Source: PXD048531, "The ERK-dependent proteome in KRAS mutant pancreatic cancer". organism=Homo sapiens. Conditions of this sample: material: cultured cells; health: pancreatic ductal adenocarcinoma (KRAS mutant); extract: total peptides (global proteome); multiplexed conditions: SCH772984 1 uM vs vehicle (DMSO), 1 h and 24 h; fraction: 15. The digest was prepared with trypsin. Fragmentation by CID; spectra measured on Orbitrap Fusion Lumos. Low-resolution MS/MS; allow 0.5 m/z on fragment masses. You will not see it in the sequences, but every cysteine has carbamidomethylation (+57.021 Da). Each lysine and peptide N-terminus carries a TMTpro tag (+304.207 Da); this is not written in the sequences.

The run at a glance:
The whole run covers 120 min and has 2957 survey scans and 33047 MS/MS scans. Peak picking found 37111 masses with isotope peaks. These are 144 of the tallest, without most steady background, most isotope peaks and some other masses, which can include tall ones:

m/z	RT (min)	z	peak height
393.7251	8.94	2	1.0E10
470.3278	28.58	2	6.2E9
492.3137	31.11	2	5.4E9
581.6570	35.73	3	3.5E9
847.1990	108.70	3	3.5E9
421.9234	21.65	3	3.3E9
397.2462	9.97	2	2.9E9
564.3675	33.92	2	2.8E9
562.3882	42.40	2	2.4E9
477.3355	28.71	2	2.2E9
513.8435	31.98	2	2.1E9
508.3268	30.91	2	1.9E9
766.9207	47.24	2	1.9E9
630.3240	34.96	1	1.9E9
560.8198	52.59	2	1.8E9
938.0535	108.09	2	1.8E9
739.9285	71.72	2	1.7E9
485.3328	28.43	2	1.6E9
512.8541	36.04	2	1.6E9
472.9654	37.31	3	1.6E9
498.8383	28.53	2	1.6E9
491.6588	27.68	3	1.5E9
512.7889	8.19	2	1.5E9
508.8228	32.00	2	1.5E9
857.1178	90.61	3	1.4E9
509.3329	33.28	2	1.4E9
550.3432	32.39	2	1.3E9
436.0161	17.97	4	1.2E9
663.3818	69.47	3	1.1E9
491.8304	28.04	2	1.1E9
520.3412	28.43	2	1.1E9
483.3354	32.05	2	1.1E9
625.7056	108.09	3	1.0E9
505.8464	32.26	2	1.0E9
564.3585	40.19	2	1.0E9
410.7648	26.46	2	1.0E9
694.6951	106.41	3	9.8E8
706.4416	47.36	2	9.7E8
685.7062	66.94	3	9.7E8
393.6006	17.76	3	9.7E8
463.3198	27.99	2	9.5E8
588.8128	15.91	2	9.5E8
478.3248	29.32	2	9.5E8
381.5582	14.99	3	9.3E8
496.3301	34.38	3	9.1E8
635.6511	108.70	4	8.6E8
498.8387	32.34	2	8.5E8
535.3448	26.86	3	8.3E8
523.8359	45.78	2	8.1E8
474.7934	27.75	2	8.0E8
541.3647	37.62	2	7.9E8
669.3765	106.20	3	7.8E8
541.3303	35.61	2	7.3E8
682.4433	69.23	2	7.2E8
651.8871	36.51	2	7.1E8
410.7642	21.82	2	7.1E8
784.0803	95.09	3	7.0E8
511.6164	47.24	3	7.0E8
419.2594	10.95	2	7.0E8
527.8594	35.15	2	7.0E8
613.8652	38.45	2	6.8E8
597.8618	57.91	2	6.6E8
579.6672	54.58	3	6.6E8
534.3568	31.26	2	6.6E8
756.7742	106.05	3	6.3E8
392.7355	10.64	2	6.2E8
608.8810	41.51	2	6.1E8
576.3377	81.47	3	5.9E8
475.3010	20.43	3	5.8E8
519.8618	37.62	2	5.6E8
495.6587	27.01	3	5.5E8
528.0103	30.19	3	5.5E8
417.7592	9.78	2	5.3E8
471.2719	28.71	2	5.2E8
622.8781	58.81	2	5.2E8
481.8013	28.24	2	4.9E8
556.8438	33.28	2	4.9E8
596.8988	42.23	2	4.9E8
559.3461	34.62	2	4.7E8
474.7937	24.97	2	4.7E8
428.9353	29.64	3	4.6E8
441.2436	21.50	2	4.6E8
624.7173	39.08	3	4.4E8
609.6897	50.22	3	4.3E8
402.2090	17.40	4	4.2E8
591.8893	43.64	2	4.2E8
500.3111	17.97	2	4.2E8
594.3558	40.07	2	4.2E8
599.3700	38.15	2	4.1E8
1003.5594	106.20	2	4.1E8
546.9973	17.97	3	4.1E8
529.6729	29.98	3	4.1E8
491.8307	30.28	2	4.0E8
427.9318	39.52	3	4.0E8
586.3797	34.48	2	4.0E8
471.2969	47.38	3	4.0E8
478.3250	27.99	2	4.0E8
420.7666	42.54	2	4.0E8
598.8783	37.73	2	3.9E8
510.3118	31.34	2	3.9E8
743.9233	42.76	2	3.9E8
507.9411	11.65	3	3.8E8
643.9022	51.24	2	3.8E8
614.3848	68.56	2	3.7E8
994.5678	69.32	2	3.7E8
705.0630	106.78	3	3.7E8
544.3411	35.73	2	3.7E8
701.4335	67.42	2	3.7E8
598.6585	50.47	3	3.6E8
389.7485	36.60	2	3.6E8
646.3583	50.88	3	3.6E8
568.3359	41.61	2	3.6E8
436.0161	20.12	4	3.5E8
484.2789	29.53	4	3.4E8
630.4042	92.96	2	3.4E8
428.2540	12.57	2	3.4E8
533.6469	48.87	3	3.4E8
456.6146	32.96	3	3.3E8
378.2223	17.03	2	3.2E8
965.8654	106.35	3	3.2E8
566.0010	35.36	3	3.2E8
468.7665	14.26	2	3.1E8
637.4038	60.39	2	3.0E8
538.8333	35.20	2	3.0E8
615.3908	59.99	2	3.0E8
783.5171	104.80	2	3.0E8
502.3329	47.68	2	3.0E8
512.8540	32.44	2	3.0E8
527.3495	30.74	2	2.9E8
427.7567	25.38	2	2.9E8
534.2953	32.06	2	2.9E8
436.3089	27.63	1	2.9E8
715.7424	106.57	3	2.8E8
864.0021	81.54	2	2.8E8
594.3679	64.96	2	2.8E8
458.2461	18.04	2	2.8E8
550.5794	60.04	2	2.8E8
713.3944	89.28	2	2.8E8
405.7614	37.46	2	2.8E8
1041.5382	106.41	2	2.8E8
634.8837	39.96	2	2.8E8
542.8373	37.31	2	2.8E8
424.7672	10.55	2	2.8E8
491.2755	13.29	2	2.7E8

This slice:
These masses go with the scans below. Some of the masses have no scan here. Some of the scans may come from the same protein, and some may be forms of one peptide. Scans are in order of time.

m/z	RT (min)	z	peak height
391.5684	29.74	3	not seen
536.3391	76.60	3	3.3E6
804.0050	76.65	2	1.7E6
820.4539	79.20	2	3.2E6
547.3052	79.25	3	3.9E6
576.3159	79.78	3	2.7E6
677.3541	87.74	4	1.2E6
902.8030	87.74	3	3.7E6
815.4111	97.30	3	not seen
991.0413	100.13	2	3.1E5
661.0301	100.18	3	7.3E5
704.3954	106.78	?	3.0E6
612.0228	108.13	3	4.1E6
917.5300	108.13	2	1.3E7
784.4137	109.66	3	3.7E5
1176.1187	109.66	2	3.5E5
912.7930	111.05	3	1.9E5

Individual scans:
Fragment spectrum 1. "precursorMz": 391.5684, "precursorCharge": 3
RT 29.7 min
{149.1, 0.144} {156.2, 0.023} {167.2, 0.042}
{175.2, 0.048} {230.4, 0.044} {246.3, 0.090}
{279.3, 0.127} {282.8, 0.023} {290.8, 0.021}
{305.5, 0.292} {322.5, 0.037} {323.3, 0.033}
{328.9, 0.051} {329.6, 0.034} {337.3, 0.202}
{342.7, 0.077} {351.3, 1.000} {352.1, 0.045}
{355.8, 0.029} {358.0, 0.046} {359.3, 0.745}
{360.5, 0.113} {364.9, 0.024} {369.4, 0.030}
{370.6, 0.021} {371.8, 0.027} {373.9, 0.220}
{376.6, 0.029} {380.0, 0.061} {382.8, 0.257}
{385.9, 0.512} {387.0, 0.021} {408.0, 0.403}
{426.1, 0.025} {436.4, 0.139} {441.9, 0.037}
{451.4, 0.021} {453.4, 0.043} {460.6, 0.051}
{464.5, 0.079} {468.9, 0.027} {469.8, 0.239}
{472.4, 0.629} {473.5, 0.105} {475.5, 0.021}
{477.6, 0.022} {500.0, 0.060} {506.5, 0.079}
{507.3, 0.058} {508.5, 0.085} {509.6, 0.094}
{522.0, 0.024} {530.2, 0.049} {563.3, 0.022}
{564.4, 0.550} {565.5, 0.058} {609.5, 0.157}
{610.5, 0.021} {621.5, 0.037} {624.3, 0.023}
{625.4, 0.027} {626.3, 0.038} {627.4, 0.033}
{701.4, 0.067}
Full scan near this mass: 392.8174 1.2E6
ID: MQHLIAR
Reliability: confident
Close rivals: none close
Protein: Pyruvate kinase PKM (PKM, P14618)
Explained peaks:
| m/z | ion |
|---|---|
| 175.2 | y1 |
| 246.3 | y2 |
| 305.5 | y5 2+ |
| 351.3 | b3 2+ |
| 359.3 | y3 |
| 360.5 | y3 iso1 |
| 385.9 | precursor-H2O 3+ |
| 408.0 | b4 2+ |
| 436.4 | b1 |
| 472.4 | y4 |
| 473.5 | y4 iso1 |
| 564.4 | b2 |
| 565.5 | b2 iso1 |
| 609.5 | y5 |
| 610.5 | y5 iso1 |
| 701.4 | b3 |

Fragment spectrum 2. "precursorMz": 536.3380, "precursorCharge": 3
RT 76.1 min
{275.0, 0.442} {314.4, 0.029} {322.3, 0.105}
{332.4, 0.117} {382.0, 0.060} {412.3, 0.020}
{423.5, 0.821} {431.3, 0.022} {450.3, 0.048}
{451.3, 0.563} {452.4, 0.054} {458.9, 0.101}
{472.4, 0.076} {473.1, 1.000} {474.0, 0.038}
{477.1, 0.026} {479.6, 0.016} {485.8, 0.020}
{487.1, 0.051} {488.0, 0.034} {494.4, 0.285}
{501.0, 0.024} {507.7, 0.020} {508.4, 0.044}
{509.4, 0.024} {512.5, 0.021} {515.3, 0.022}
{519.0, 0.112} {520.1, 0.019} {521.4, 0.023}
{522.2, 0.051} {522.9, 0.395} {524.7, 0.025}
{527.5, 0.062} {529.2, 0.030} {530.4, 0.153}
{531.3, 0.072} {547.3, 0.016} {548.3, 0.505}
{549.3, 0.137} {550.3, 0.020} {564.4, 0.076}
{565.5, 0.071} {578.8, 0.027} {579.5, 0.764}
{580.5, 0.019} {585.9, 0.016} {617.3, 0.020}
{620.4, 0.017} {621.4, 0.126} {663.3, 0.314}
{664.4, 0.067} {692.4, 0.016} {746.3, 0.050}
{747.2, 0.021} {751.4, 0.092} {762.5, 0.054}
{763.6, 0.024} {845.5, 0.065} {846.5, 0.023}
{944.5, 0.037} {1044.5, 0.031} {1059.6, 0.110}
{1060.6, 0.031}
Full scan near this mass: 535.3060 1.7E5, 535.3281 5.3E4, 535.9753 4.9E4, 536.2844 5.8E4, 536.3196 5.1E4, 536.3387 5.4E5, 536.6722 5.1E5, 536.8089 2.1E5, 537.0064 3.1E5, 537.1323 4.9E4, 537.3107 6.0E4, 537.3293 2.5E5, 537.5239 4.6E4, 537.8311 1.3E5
ID: IISQVVDPK
Reliability: confident
Close rivals: none close
Protein: Biorientation of chromosomes in cell division protein 1-like 1 (BOD1L1, Q8NFC6) (or a close relative)
Explained peaks:
| m/z | ion |
|---|---|
| 275.0 | y2 2+ |
| 332.4 | y3 2+ |
| 423.5 | b5 2+ |
| 431.3 | y5 2+ |
| 451.3 | y1 |
| 452.4 | y1 iso1 |
| 473.1 | b6 2+ |
| 548.3 | y2 |
| 549.3 | y2 iso1 |
| 578.8 | b8 2+ |
| 663.3 | y3 |
| 664.4 | y3 iso1 |
| 746.3 | b4 |
| 747.2 | b4 iso1 |
| 762.5 | y4 |
| 763.6 | y4 iso1 |
| 845.5 | b5 |
| 846.5 | b5 iso1 |
| 944.5 | b6 |
| 1059.6 | b7 |
| 1060.6 | b7 iso1 |

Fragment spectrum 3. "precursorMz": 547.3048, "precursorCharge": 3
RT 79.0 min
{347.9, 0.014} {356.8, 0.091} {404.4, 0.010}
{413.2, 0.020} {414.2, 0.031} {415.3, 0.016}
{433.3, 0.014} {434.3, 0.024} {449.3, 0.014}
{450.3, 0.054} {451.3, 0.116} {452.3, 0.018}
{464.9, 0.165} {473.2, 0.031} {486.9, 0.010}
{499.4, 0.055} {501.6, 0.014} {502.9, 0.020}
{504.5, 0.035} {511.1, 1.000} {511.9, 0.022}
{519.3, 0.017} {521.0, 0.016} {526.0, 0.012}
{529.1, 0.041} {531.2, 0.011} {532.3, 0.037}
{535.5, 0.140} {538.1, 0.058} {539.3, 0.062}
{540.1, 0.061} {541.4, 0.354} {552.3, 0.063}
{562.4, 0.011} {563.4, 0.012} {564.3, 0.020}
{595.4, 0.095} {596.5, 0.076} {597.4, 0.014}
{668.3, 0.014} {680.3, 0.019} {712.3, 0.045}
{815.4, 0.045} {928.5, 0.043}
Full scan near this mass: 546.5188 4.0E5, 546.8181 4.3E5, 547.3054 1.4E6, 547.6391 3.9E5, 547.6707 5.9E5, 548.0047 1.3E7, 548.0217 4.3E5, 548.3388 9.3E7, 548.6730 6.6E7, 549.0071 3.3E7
ID: AYEFLCTK
Reliability: confident
Close rivals: none close
Protein: DnaJ homolog subfamily C member 13 (DNAJC13, O75165)
Explained peaks:
| m/z | ion |
|---|---|
| 356.8 | y3 2+ |
| 413.2 | y4 2+ |
| 434.3 | y1-NH3 |
| 451.3 | y1 |
| 452.3 | y1 iso1 |
| 464.9 | b5 2+ |
| 539.3 | b2 |
| 541.4 | precursor-H2O 3+ |
| 552.3 | y2 |
| 595.4 | b7 2+ |
| 712.3 | y3 |
| 815.4 | b4 |
| 928.5 | b5 |

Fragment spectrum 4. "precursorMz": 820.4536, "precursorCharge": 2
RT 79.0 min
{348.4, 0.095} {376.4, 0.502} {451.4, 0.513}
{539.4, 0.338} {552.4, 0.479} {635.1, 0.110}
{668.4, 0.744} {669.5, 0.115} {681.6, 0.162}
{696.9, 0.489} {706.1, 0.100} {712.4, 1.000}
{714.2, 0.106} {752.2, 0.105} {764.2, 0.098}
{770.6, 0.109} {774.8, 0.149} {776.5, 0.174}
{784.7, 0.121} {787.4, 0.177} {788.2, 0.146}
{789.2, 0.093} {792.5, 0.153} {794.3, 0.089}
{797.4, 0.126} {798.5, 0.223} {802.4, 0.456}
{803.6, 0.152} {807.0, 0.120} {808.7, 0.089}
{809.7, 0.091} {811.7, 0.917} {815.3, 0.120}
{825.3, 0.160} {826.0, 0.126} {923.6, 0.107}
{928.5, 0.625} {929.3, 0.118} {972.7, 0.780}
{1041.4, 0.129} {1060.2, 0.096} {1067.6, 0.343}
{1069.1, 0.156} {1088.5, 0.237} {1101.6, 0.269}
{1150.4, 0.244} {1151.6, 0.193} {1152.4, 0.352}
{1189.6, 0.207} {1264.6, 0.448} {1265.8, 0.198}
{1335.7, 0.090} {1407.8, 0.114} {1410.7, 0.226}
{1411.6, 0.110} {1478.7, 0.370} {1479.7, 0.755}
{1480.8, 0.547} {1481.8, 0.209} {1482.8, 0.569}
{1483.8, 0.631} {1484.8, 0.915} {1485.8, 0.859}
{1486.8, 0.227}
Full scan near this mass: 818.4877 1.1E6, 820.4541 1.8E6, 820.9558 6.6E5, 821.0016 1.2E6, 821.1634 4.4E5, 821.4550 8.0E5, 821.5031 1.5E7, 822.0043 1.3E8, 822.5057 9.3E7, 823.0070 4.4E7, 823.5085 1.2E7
The same neutral mass as scan 3, at another charge and at about the same time. Recurring here: that scan's b2, b4, b5, y1, y2 and y3.
ID: AYEFLCTK
Reliability: confident
Close rivals: none close
Protein: DnaJ homolog subfamily C member 13 (DNAJC13, O75165)
Explained peaks:
| m/z | ion |
|---|---|
| 348.4 | a1 |
| 376.4 | b1 |
| 451.4 | y1 |
| 539.4 | b2 |
| 552.4 | y2 |
| 668.4 | b3 |
| 669.5 | b3 iso1 |
| 712.4 | y3 |
| 797.4 | b4-H2O |
| 811.7 | precursor-H2O 2+ |
| 815.3 | b4 |
| 825.3 | y4 |
| 928.5 | b5 |
| 929.3 | b5 iso1 |
| 972.7 | y5 |
| 1088.5 | b6 |
| 1101.6 | y6 |
| 1189.6 | b7 |
| 1264.6 | y7 |
| 1265.8 | y7 iso1 |

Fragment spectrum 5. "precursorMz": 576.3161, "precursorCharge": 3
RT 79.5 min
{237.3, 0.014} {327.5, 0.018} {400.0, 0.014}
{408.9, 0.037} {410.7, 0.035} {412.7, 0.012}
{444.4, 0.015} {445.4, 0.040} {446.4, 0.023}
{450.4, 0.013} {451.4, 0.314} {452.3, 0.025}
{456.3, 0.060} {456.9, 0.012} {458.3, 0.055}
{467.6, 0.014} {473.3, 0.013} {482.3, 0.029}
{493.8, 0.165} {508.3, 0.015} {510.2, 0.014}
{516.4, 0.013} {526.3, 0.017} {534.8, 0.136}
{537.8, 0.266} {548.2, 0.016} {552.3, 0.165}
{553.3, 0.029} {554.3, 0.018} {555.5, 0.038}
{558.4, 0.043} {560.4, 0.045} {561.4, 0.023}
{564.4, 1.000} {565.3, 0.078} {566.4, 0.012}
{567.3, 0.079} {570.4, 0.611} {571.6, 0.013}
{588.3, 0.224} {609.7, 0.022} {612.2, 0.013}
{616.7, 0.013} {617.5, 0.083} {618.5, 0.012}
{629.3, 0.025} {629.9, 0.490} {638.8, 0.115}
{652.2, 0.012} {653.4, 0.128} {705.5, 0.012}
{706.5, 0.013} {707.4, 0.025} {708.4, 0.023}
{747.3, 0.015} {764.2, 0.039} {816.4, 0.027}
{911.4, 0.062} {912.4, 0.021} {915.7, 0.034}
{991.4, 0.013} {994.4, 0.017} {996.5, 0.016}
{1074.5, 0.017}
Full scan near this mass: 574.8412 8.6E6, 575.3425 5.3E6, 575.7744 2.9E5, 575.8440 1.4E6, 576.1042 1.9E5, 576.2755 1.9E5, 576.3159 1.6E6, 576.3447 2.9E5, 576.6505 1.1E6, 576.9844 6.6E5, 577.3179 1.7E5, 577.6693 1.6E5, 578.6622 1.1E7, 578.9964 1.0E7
ID: DLACFYTTK
Reliability: confident
Close rivals: none close
Protein: DnaJ homolog subfamily C member 13 (DNAJC13, O75165)
Explained peaks:
| m/z | ion |
|---|---|
| 408.9 | y4 2+ |
| 451.4 | y1 |
| 452.3 | y1 iso1 |
| 456.3 | b5 2+ |
| 482.3 | y5 2+ |
| 537.8 | b6 2+ |
| 552.3 | y2 |
| 570.4 | precursor-H2O 3+ |
| 588.3 | b7 2+ |
| 629.9 | b8-H2O 2+ |
| 638.8 | b8 2+ |
| 653.4 | y3 |
| 764.2 | b4 |
| 816.4 | y4 |
| 911.4 | b5 |
| 912.4 | b5 iso1 |
| 1074.5 | b6 |

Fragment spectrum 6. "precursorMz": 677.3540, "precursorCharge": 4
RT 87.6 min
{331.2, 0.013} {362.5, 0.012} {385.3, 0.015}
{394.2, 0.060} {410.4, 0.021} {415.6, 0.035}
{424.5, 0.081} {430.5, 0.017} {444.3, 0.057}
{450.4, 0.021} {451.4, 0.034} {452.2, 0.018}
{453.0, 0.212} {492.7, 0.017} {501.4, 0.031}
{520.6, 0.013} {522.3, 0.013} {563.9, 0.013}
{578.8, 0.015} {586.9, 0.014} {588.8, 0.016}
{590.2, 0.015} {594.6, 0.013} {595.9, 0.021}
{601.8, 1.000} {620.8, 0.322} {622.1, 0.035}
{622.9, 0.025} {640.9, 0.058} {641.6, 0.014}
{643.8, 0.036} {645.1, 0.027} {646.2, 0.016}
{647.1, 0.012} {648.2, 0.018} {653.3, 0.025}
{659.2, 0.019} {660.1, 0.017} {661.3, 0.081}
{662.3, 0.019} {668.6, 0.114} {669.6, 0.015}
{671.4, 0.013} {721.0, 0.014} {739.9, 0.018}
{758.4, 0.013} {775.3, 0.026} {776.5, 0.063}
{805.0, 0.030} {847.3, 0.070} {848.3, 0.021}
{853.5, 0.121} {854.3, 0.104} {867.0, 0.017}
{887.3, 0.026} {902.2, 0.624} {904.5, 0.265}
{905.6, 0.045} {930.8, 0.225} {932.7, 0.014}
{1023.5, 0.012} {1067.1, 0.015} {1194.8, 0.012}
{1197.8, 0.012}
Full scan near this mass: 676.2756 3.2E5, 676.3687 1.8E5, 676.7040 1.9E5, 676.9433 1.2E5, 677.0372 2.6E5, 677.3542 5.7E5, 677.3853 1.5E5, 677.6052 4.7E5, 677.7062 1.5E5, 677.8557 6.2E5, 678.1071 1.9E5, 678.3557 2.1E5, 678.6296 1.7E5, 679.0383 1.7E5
ID: GQGNWGPPGGEMTFSIPTHK
Reliability: confident
Close rivals: none close
Protein: Far upstream element-binding protein 2 (KHSRP, Q92945)
Explained peaks:
| m/z | ion |
|---|---|
| 424.5 | b5 2+ |
| 450.4 | y5 2+ |
| 451.4 | y1 |
| 453.0 | b6 2+ |
| 601.8 | y14 3+ |
| 620.8 | y15 3+ |
| 661.3 | b4 |
| 662.3 | b4 iso1 |
| 805.0 | y12 2+ |
| 847.3 | b5 |
| 848.3 | b5 iso1 |
| 853.5 | y13 2+ |
| 902.2 | y14 2+ |
| 904.5 | b6 or b15 2+ |
| 930.8 | y15 2+ |

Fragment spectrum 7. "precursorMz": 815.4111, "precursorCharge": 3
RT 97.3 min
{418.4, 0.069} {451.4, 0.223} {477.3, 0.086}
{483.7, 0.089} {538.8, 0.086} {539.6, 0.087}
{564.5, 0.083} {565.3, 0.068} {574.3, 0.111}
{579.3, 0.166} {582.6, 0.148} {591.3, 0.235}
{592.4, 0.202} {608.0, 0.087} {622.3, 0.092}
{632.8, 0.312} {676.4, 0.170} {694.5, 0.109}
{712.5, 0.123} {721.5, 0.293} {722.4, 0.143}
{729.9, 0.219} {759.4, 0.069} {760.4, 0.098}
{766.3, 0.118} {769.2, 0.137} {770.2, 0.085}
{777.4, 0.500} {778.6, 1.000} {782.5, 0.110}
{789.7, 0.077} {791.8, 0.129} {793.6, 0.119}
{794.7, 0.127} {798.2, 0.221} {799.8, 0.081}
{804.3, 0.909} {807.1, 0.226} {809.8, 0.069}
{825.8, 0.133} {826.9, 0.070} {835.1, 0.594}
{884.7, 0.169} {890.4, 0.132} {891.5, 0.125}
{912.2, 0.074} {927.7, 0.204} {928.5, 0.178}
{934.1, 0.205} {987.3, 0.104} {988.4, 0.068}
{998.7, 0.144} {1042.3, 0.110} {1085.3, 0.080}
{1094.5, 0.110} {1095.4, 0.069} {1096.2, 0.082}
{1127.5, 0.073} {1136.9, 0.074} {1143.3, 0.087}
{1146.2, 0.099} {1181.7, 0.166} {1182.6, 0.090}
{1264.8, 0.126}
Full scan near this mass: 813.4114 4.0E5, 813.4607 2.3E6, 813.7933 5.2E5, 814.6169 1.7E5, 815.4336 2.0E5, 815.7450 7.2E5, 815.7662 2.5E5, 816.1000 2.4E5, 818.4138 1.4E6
ID: MLNSNTESPYLIWNNSTR
Reliability: fairly confident
Close rivals: none close
Protein: DnaJ homolog subfamily C member 13 (DNAJC13, O75165)
Explained peaks:
| m/z | ion |
|---|---|
| 477.3 | y4 |
| 574.3 | y5-NH3 |
| 591.3 | y5 |
| 632.8 | y10 2+ |
| 712.5 | b10-H2O 2+ |
| 721.5 | b10 2+ |
| 759.4 | y6-H2O |
| 760.4 | y6-NH3 |
| 769.2 | b11-H2O 2+ |
| 777.4 | y6 |
| 890.4 | y7 |
| 927.7 | b13 2+ |
| 1085.3 | b16 2+ |
| 1094.5 | b7 |
| 1095.4 | b7 iso1 |
| 1181.7 | b8 |
| 1182.6 | b8 iso1 |

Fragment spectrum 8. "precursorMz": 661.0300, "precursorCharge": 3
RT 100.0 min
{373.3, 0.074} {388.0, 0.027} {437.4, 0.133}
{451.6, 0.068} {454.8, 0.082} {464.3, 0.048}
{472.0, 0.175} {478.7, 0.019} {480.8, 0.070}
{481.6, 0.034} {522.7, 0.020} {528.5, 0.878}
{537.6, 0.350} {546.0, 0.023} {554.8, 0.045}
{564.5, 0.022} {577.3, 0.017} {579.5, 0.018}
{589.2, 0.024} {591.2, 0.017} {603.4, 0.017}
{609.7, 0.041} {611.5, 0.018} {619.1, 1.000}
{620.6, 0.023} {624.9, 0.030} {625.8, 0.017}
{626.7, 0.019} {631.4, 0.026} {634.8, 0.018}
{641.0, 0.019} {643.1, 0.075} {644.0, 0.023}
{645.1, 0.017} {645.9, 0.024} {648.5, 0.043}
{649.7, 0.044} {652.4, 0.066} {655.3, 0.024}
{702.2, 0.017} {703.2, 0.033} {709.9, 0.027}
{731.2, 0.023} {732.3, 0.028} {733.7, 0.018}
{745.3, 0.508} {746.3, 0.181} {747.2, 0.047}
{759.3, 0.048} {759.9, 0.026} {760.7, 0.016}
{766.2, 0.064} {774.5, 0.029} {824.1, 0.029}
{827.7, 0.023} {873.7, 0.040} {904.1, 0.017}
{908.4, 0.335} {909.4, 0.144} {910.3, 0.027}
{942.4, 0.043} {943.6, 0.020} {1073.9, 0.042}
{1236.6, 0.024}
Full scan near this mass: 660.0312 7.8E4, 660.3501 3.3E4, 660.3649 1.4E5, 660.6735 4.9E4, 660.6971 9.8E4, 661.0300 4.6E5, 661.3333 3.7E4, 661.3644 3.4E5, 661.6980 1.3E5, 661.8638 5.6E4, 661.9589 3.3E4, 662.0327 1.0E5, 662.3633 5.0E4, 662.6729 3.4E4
ID: ATSPLVSLYPALECR
Reliability: confident
Close rivals: none close
Protein: OTU domain-containing protein 5 (OTUD5, Q96G74)
Explained peaks:
| m/z | ion |
|---|---|
| 373.3 | y6 2+ |
| 437.4 | b6 2+ |
| 454.8 | y7 2+ |
| 464.3 | y3 |
| 472.0 | b7-H2O 2+ |
| 480.8 | b7 2+ |
| 528.5 | b8-H2O 2+ |
| 537.6 | b8 2+ |
| 554.8 | y9 2+ |
| 564.5 | b3 |
| 619.1 | b9 2+ |
| 631.4 | y5-NH3 |
| 648.5 | y5 |
| 703.2 | b11 2+ |
| 745.3 | y6 |
| 746.3 | y6 iso1 |
| 774.5 | b5 |
| 824.1 | b13 2+ |
| 873.7 | b6 |
| 908.4 | y7 |
| 909.4 | y7 iso1 |
| 1073.9 | b8 |

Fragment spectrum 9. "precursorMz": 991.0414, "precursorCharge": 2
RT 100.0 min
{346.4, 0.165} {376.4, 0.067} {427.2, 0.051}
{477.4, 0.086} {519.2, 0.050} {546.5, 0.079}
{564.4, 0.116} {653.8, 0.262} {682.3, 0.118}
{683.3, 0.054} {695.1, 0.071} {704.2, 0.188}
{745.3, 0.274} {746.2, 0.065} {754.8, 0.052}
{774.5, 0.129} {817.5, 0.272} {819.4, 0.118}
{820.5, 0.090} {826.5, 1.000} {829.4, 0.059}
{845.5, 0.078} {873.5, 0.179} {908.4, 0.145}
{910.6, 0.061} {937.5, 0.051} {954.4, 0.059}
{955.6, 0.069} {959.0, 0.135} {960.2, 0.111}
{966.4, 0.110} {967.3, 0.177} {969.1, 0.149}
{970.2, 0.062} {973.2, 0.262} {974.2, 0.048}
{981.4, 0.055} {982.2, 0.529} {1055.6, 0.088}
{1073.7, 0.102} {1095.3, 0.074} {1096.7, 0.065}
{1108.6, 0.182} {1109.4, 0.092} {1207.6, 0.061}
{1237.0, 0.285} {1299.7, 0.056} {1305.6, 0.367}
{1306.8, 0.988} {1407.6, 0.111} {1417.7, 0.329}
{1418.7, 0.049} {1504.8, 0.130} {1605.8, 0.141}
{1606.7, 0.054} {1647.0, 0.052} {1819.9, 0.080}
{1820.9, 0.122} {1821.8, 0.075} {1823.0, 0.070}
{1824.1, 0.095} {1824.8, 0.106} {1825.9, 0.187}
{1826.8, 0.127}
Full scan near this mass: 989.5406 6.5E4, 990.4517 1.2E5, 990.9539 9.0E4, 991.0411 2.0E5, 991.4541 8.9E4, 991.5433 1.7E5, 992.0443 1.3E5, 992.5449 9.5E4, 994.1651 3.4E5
Same neutral mass as scan 8, at another charge and at about the same time. The peaks in common include that scan's b3, b5, b6, b8, y6 and y7.
ID: ATSPLVSLYPALECR
Reliability: confident
Close rivals: none close
Protein: OTU domain-containing protein 5 (OTUD5, Q96G74)
Explained peaks:
| m/z | ion |
|---|---|
| 376.4 | b1 |
| 477.4 | b2 |
| 546.5 | b3-H2O |
| 564.4 | b3 |
| 745.3 | y6 |
| 746.2 | y6 iso1 |
| 774.5 | b5 |
| 845.5 | a6 |
| 873.5 | b6 |
| 908.4 | y7 |
| 982.2 | precursor-H2O 2+ |
| 1055.6 | b8-H2O |
| 1073.7 | b8 |
| 1108.6 | y9 |
| 1207.6 | y10 |
| 1417.7 | y12 |
| 1418.7 | y12 iso1 |
| 1504.8 | y13 |
| 1605.8 | y14 |
| 1606.7 | y14 iso1 |
| 1647.0 | b13 |

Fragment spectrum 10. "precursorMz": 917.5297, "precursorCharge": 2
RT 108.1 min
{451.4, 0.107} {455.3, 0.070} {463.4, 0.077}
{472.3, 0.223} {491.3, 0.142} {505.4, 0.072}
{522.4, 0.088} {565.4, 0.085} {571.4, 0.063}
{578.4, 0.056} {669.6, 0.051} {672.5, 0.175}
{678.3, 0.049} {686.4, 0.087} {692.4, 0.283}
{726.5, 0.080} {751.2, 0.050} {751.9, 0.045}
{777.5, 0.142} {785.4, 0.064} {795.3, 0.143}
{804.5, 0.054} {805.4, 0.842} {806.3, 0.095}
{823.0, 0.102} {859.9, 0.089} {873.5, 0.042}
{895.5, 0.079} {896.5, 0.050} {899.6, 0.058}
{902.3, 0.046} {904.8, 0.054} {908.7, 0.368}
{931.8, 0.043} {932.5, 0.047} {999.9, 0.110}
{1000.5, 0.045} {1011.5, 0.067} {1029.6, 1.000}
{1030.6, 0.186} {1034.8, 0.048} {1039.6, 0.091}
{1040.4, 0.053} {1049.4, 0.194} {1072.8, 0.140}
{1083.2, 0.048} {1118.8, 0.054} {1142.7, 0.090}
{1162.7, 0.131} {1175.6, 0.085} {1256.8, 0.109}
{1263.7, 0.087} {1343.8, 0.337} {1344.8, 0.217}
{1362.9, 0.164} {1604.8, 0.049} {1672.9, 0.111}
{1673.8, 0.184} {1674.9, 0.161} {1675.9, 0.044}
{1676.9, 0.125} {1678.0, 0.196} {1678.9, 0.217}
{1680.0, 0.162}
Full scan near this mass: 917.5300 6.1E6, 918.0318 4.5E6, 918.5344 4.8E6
ID: WSNIPFITVPLSR
Reliability: confident
Close rivals: none close
Protein: Delta-1-pyrroline-5-carboxylate synthase (ALDH18A1, P54886)
Explained peaks:
| m/z | ion |
|---|---|
| 455.3 | y4-NH3 |
| 463.4 | a1 |
| 472.3 | y4 |
| 491.3 | b1 |
| 571.4 | y5 |
| 578.4 | b2 |
| 672.5 | y6 |
| 692.4 | b3 |
| 777.5 | a4 |
| 785.4 | y7 |
| 805.4 | b4 |
| 806.3 | b4 iso1 |
| 908.7 | precursor-H2O 2+ |
| 932.5 | y8 |
| 1029.6 | y9 |
| 1030.6 | y9 iso1 |
| 1142.7 | y10 |
| 1162.7 | b7 |
| 1256.8 | y11 |
| 1263.7 | b8 |
| 1343.8 | y12 |
| 1362.9 | b9 |

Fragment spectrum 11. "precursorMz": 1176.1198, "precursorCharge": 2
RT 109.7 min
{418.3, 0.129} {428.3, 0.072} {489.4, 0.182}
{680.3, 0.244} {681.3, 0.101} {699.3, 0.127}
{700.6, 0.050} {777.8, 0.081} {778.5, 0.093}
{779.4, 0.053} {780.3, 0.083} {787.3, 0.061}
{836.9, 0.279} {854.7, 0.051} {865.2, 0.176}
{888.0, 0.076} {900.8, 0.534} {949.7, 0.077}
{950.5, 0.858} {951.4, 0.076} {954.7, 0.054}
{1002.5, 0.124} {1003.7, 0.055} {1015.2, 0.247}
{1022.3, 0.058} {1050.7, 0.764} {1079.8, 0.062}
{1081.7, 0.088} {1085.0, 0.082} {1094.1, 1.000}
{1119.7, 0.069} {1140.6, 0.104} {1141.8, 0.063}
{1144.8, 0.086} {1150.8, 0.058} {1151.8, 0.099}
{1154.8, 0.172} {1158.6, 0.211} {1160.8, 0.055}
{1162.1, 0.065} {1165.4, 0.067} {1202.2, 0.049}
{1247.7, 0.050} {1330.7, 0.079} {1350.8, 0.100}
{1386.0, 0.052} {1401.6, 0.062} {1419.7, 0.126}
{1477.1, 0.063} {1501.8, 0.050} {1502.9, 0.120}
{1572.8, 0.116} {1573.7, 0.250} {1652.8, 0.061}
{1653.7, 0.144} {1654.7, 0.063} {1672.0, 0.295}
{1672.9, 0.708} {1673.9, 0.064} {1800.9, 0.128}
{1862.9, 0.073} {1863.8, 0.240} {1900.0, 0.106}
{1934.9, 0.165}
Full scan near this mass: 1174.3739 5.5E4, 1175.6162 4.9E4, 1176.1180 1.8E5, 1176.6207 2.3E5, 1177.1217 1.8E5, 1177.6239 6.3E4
ID: LAPITSDPTEATAVGAVEASF
Reliability: confident
Close rivals: none close
Protein: Pyruvate kinase PKM (PKM, P14618)
Explained peaks:
| m/z | ion |
|---|---|
| 418.3 | b1 |
| 489.4 | b2 |
| 680.3 | y7 |
| 681.3 | y7 iso1 |
| 699.3 | b4 |
| 779.4 | y8 |
| 1002.5 | b7 |
| 1081.7 | b8-H2O |
| 1501.8 | b12 |
| 1572.8 | b13 |
| 1652.8 | y17 |
| 1672.0 | b14 |
| 1862.9 | y19 |

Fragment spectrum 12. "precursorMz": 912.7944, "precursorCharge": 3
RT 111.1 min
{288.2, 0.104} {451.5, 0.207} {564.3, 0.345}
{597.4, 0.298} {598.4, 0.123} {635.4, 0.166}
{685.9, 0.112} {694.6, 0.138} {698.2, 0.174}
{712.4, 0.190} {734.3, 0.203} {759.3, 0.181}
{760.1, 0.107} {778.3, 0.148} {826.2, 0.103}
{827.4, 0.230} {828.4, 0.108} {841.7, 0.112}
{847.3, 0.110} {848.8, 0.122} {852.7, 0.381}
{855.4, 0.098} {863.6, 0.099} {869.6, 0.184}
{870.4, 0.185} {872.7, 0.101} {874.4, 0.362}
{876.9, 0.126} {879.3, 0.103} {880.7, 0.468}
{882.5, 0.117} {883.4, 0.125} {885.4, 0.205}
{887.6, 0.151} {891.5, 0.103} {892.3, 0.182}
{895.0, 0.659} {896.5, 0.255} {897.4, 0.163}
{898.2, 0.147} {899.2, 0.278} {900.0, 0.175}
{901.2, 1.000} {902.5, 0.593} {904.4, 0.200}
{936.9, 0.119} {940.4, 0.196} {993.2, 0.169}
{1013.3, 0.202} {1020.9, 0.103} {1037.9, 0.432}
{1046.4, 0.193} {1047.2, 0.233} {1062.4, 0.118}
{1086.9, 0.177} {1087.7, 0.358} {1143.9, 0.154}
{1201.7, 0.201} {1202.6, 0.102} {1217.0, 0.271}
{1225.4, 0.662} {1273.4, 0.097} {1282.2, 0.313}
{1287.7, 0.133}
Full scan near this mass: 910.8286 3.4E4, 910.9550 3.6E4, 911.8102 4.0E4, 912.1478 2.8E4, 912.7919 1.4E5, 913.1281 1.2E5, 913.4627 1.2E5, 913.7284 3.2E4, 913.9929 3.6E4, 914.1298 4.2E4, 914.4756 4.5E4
ID: YLMDPDTFTFNFNNDPLVLR
Reliability: fairly confident
Close rivals: none close
Protein: DNA dC->dU-editing enzyme APOBEC-3B (APOBEC3B, Q9UH17)
Explained peaks:
| m/z | ion |
|---|---|
| 288.2 | y2 |
| 597.4 | y5 |
| 598.4 | y5 iso1 |
| 712.4 | y6 or b3 |
| 827.4 | b4 |
| 828.4 | b4 iso1 |
| 899.2 | b12 2+ |
| 940.4 | y8 |
| 1013.3 | y17 2+ or b14 2+ |
| 1087.7 | y9 |
| 1201.7 | y10 |
| 1202.6 | y10 iso1 |
| 1225.4 | b18 2+ |
| 1287.7 | b8 |

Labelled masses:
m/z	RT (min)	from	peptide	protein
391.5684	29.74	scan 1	MQHLIAR	PKM
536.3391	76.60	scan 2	IISQVVDPK	BOD1L1 (or a close relative)
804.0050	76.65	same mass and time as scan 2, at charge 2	IISQVVDPK	BOD1L1 (or a close relative)
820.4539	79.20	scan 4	AYEFLCTK	DNAJC13
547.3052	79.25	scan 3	AYEFLCTK	DNAJC13
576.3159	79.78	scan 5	DLACFYTTK	DNAJC13
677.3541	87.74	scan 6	GQGNWGPPGGEMTFSIPTHK	KHSRP
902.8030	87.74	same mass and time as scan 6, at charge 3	GQGNWGPPGGEMTFSIPTHK	KHSRP
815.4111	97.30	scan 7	MLNSNTESPYLIWNNSTR	DNAJC13
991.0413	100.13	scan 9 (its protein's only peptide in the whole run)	ATSPLVSLYPALECR	OTUD5 (rests on one peptide)
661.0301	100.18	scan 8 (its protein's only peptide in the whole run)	ATSPLVSLYPALECR	OTUD5 (rests on one peptide)
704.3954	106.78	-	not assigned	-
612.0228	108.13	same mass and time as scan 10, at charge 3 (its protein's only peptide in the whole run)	WSNIPFITVPLSR	ALDH18A1 (rests on one peptide)
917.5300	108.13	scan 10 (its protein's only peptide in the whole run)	WSNIPFITVPLSR	ALDH18A1 (rests on one peptide)
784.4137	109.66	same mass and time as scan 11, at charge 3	LAPITSDPTEATAVGAVEASF	PKM
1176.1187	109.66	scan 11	LAPITSDPTEATAVGAVEASF	PKM
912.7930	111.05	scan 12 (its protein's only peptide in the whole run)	YLMDPDTFTFNFNNDPLVLR	APOBEC3B (rests on one peptide)

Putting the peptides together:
- Scans 1 and 11: 2 peptides of Pyruvate kinase PKM (PKM, P14618). These scans cover residues 377-383 and 401-421 of its 531 residues.
- Scans 3, 4, 5 and 7: 3 peptides of DnaJ homolog subfamily C member 13 (DNAJC13, O75165). These scans cover residues 9-17, 1349-1356 and 1632-1649 of its 2243 residues.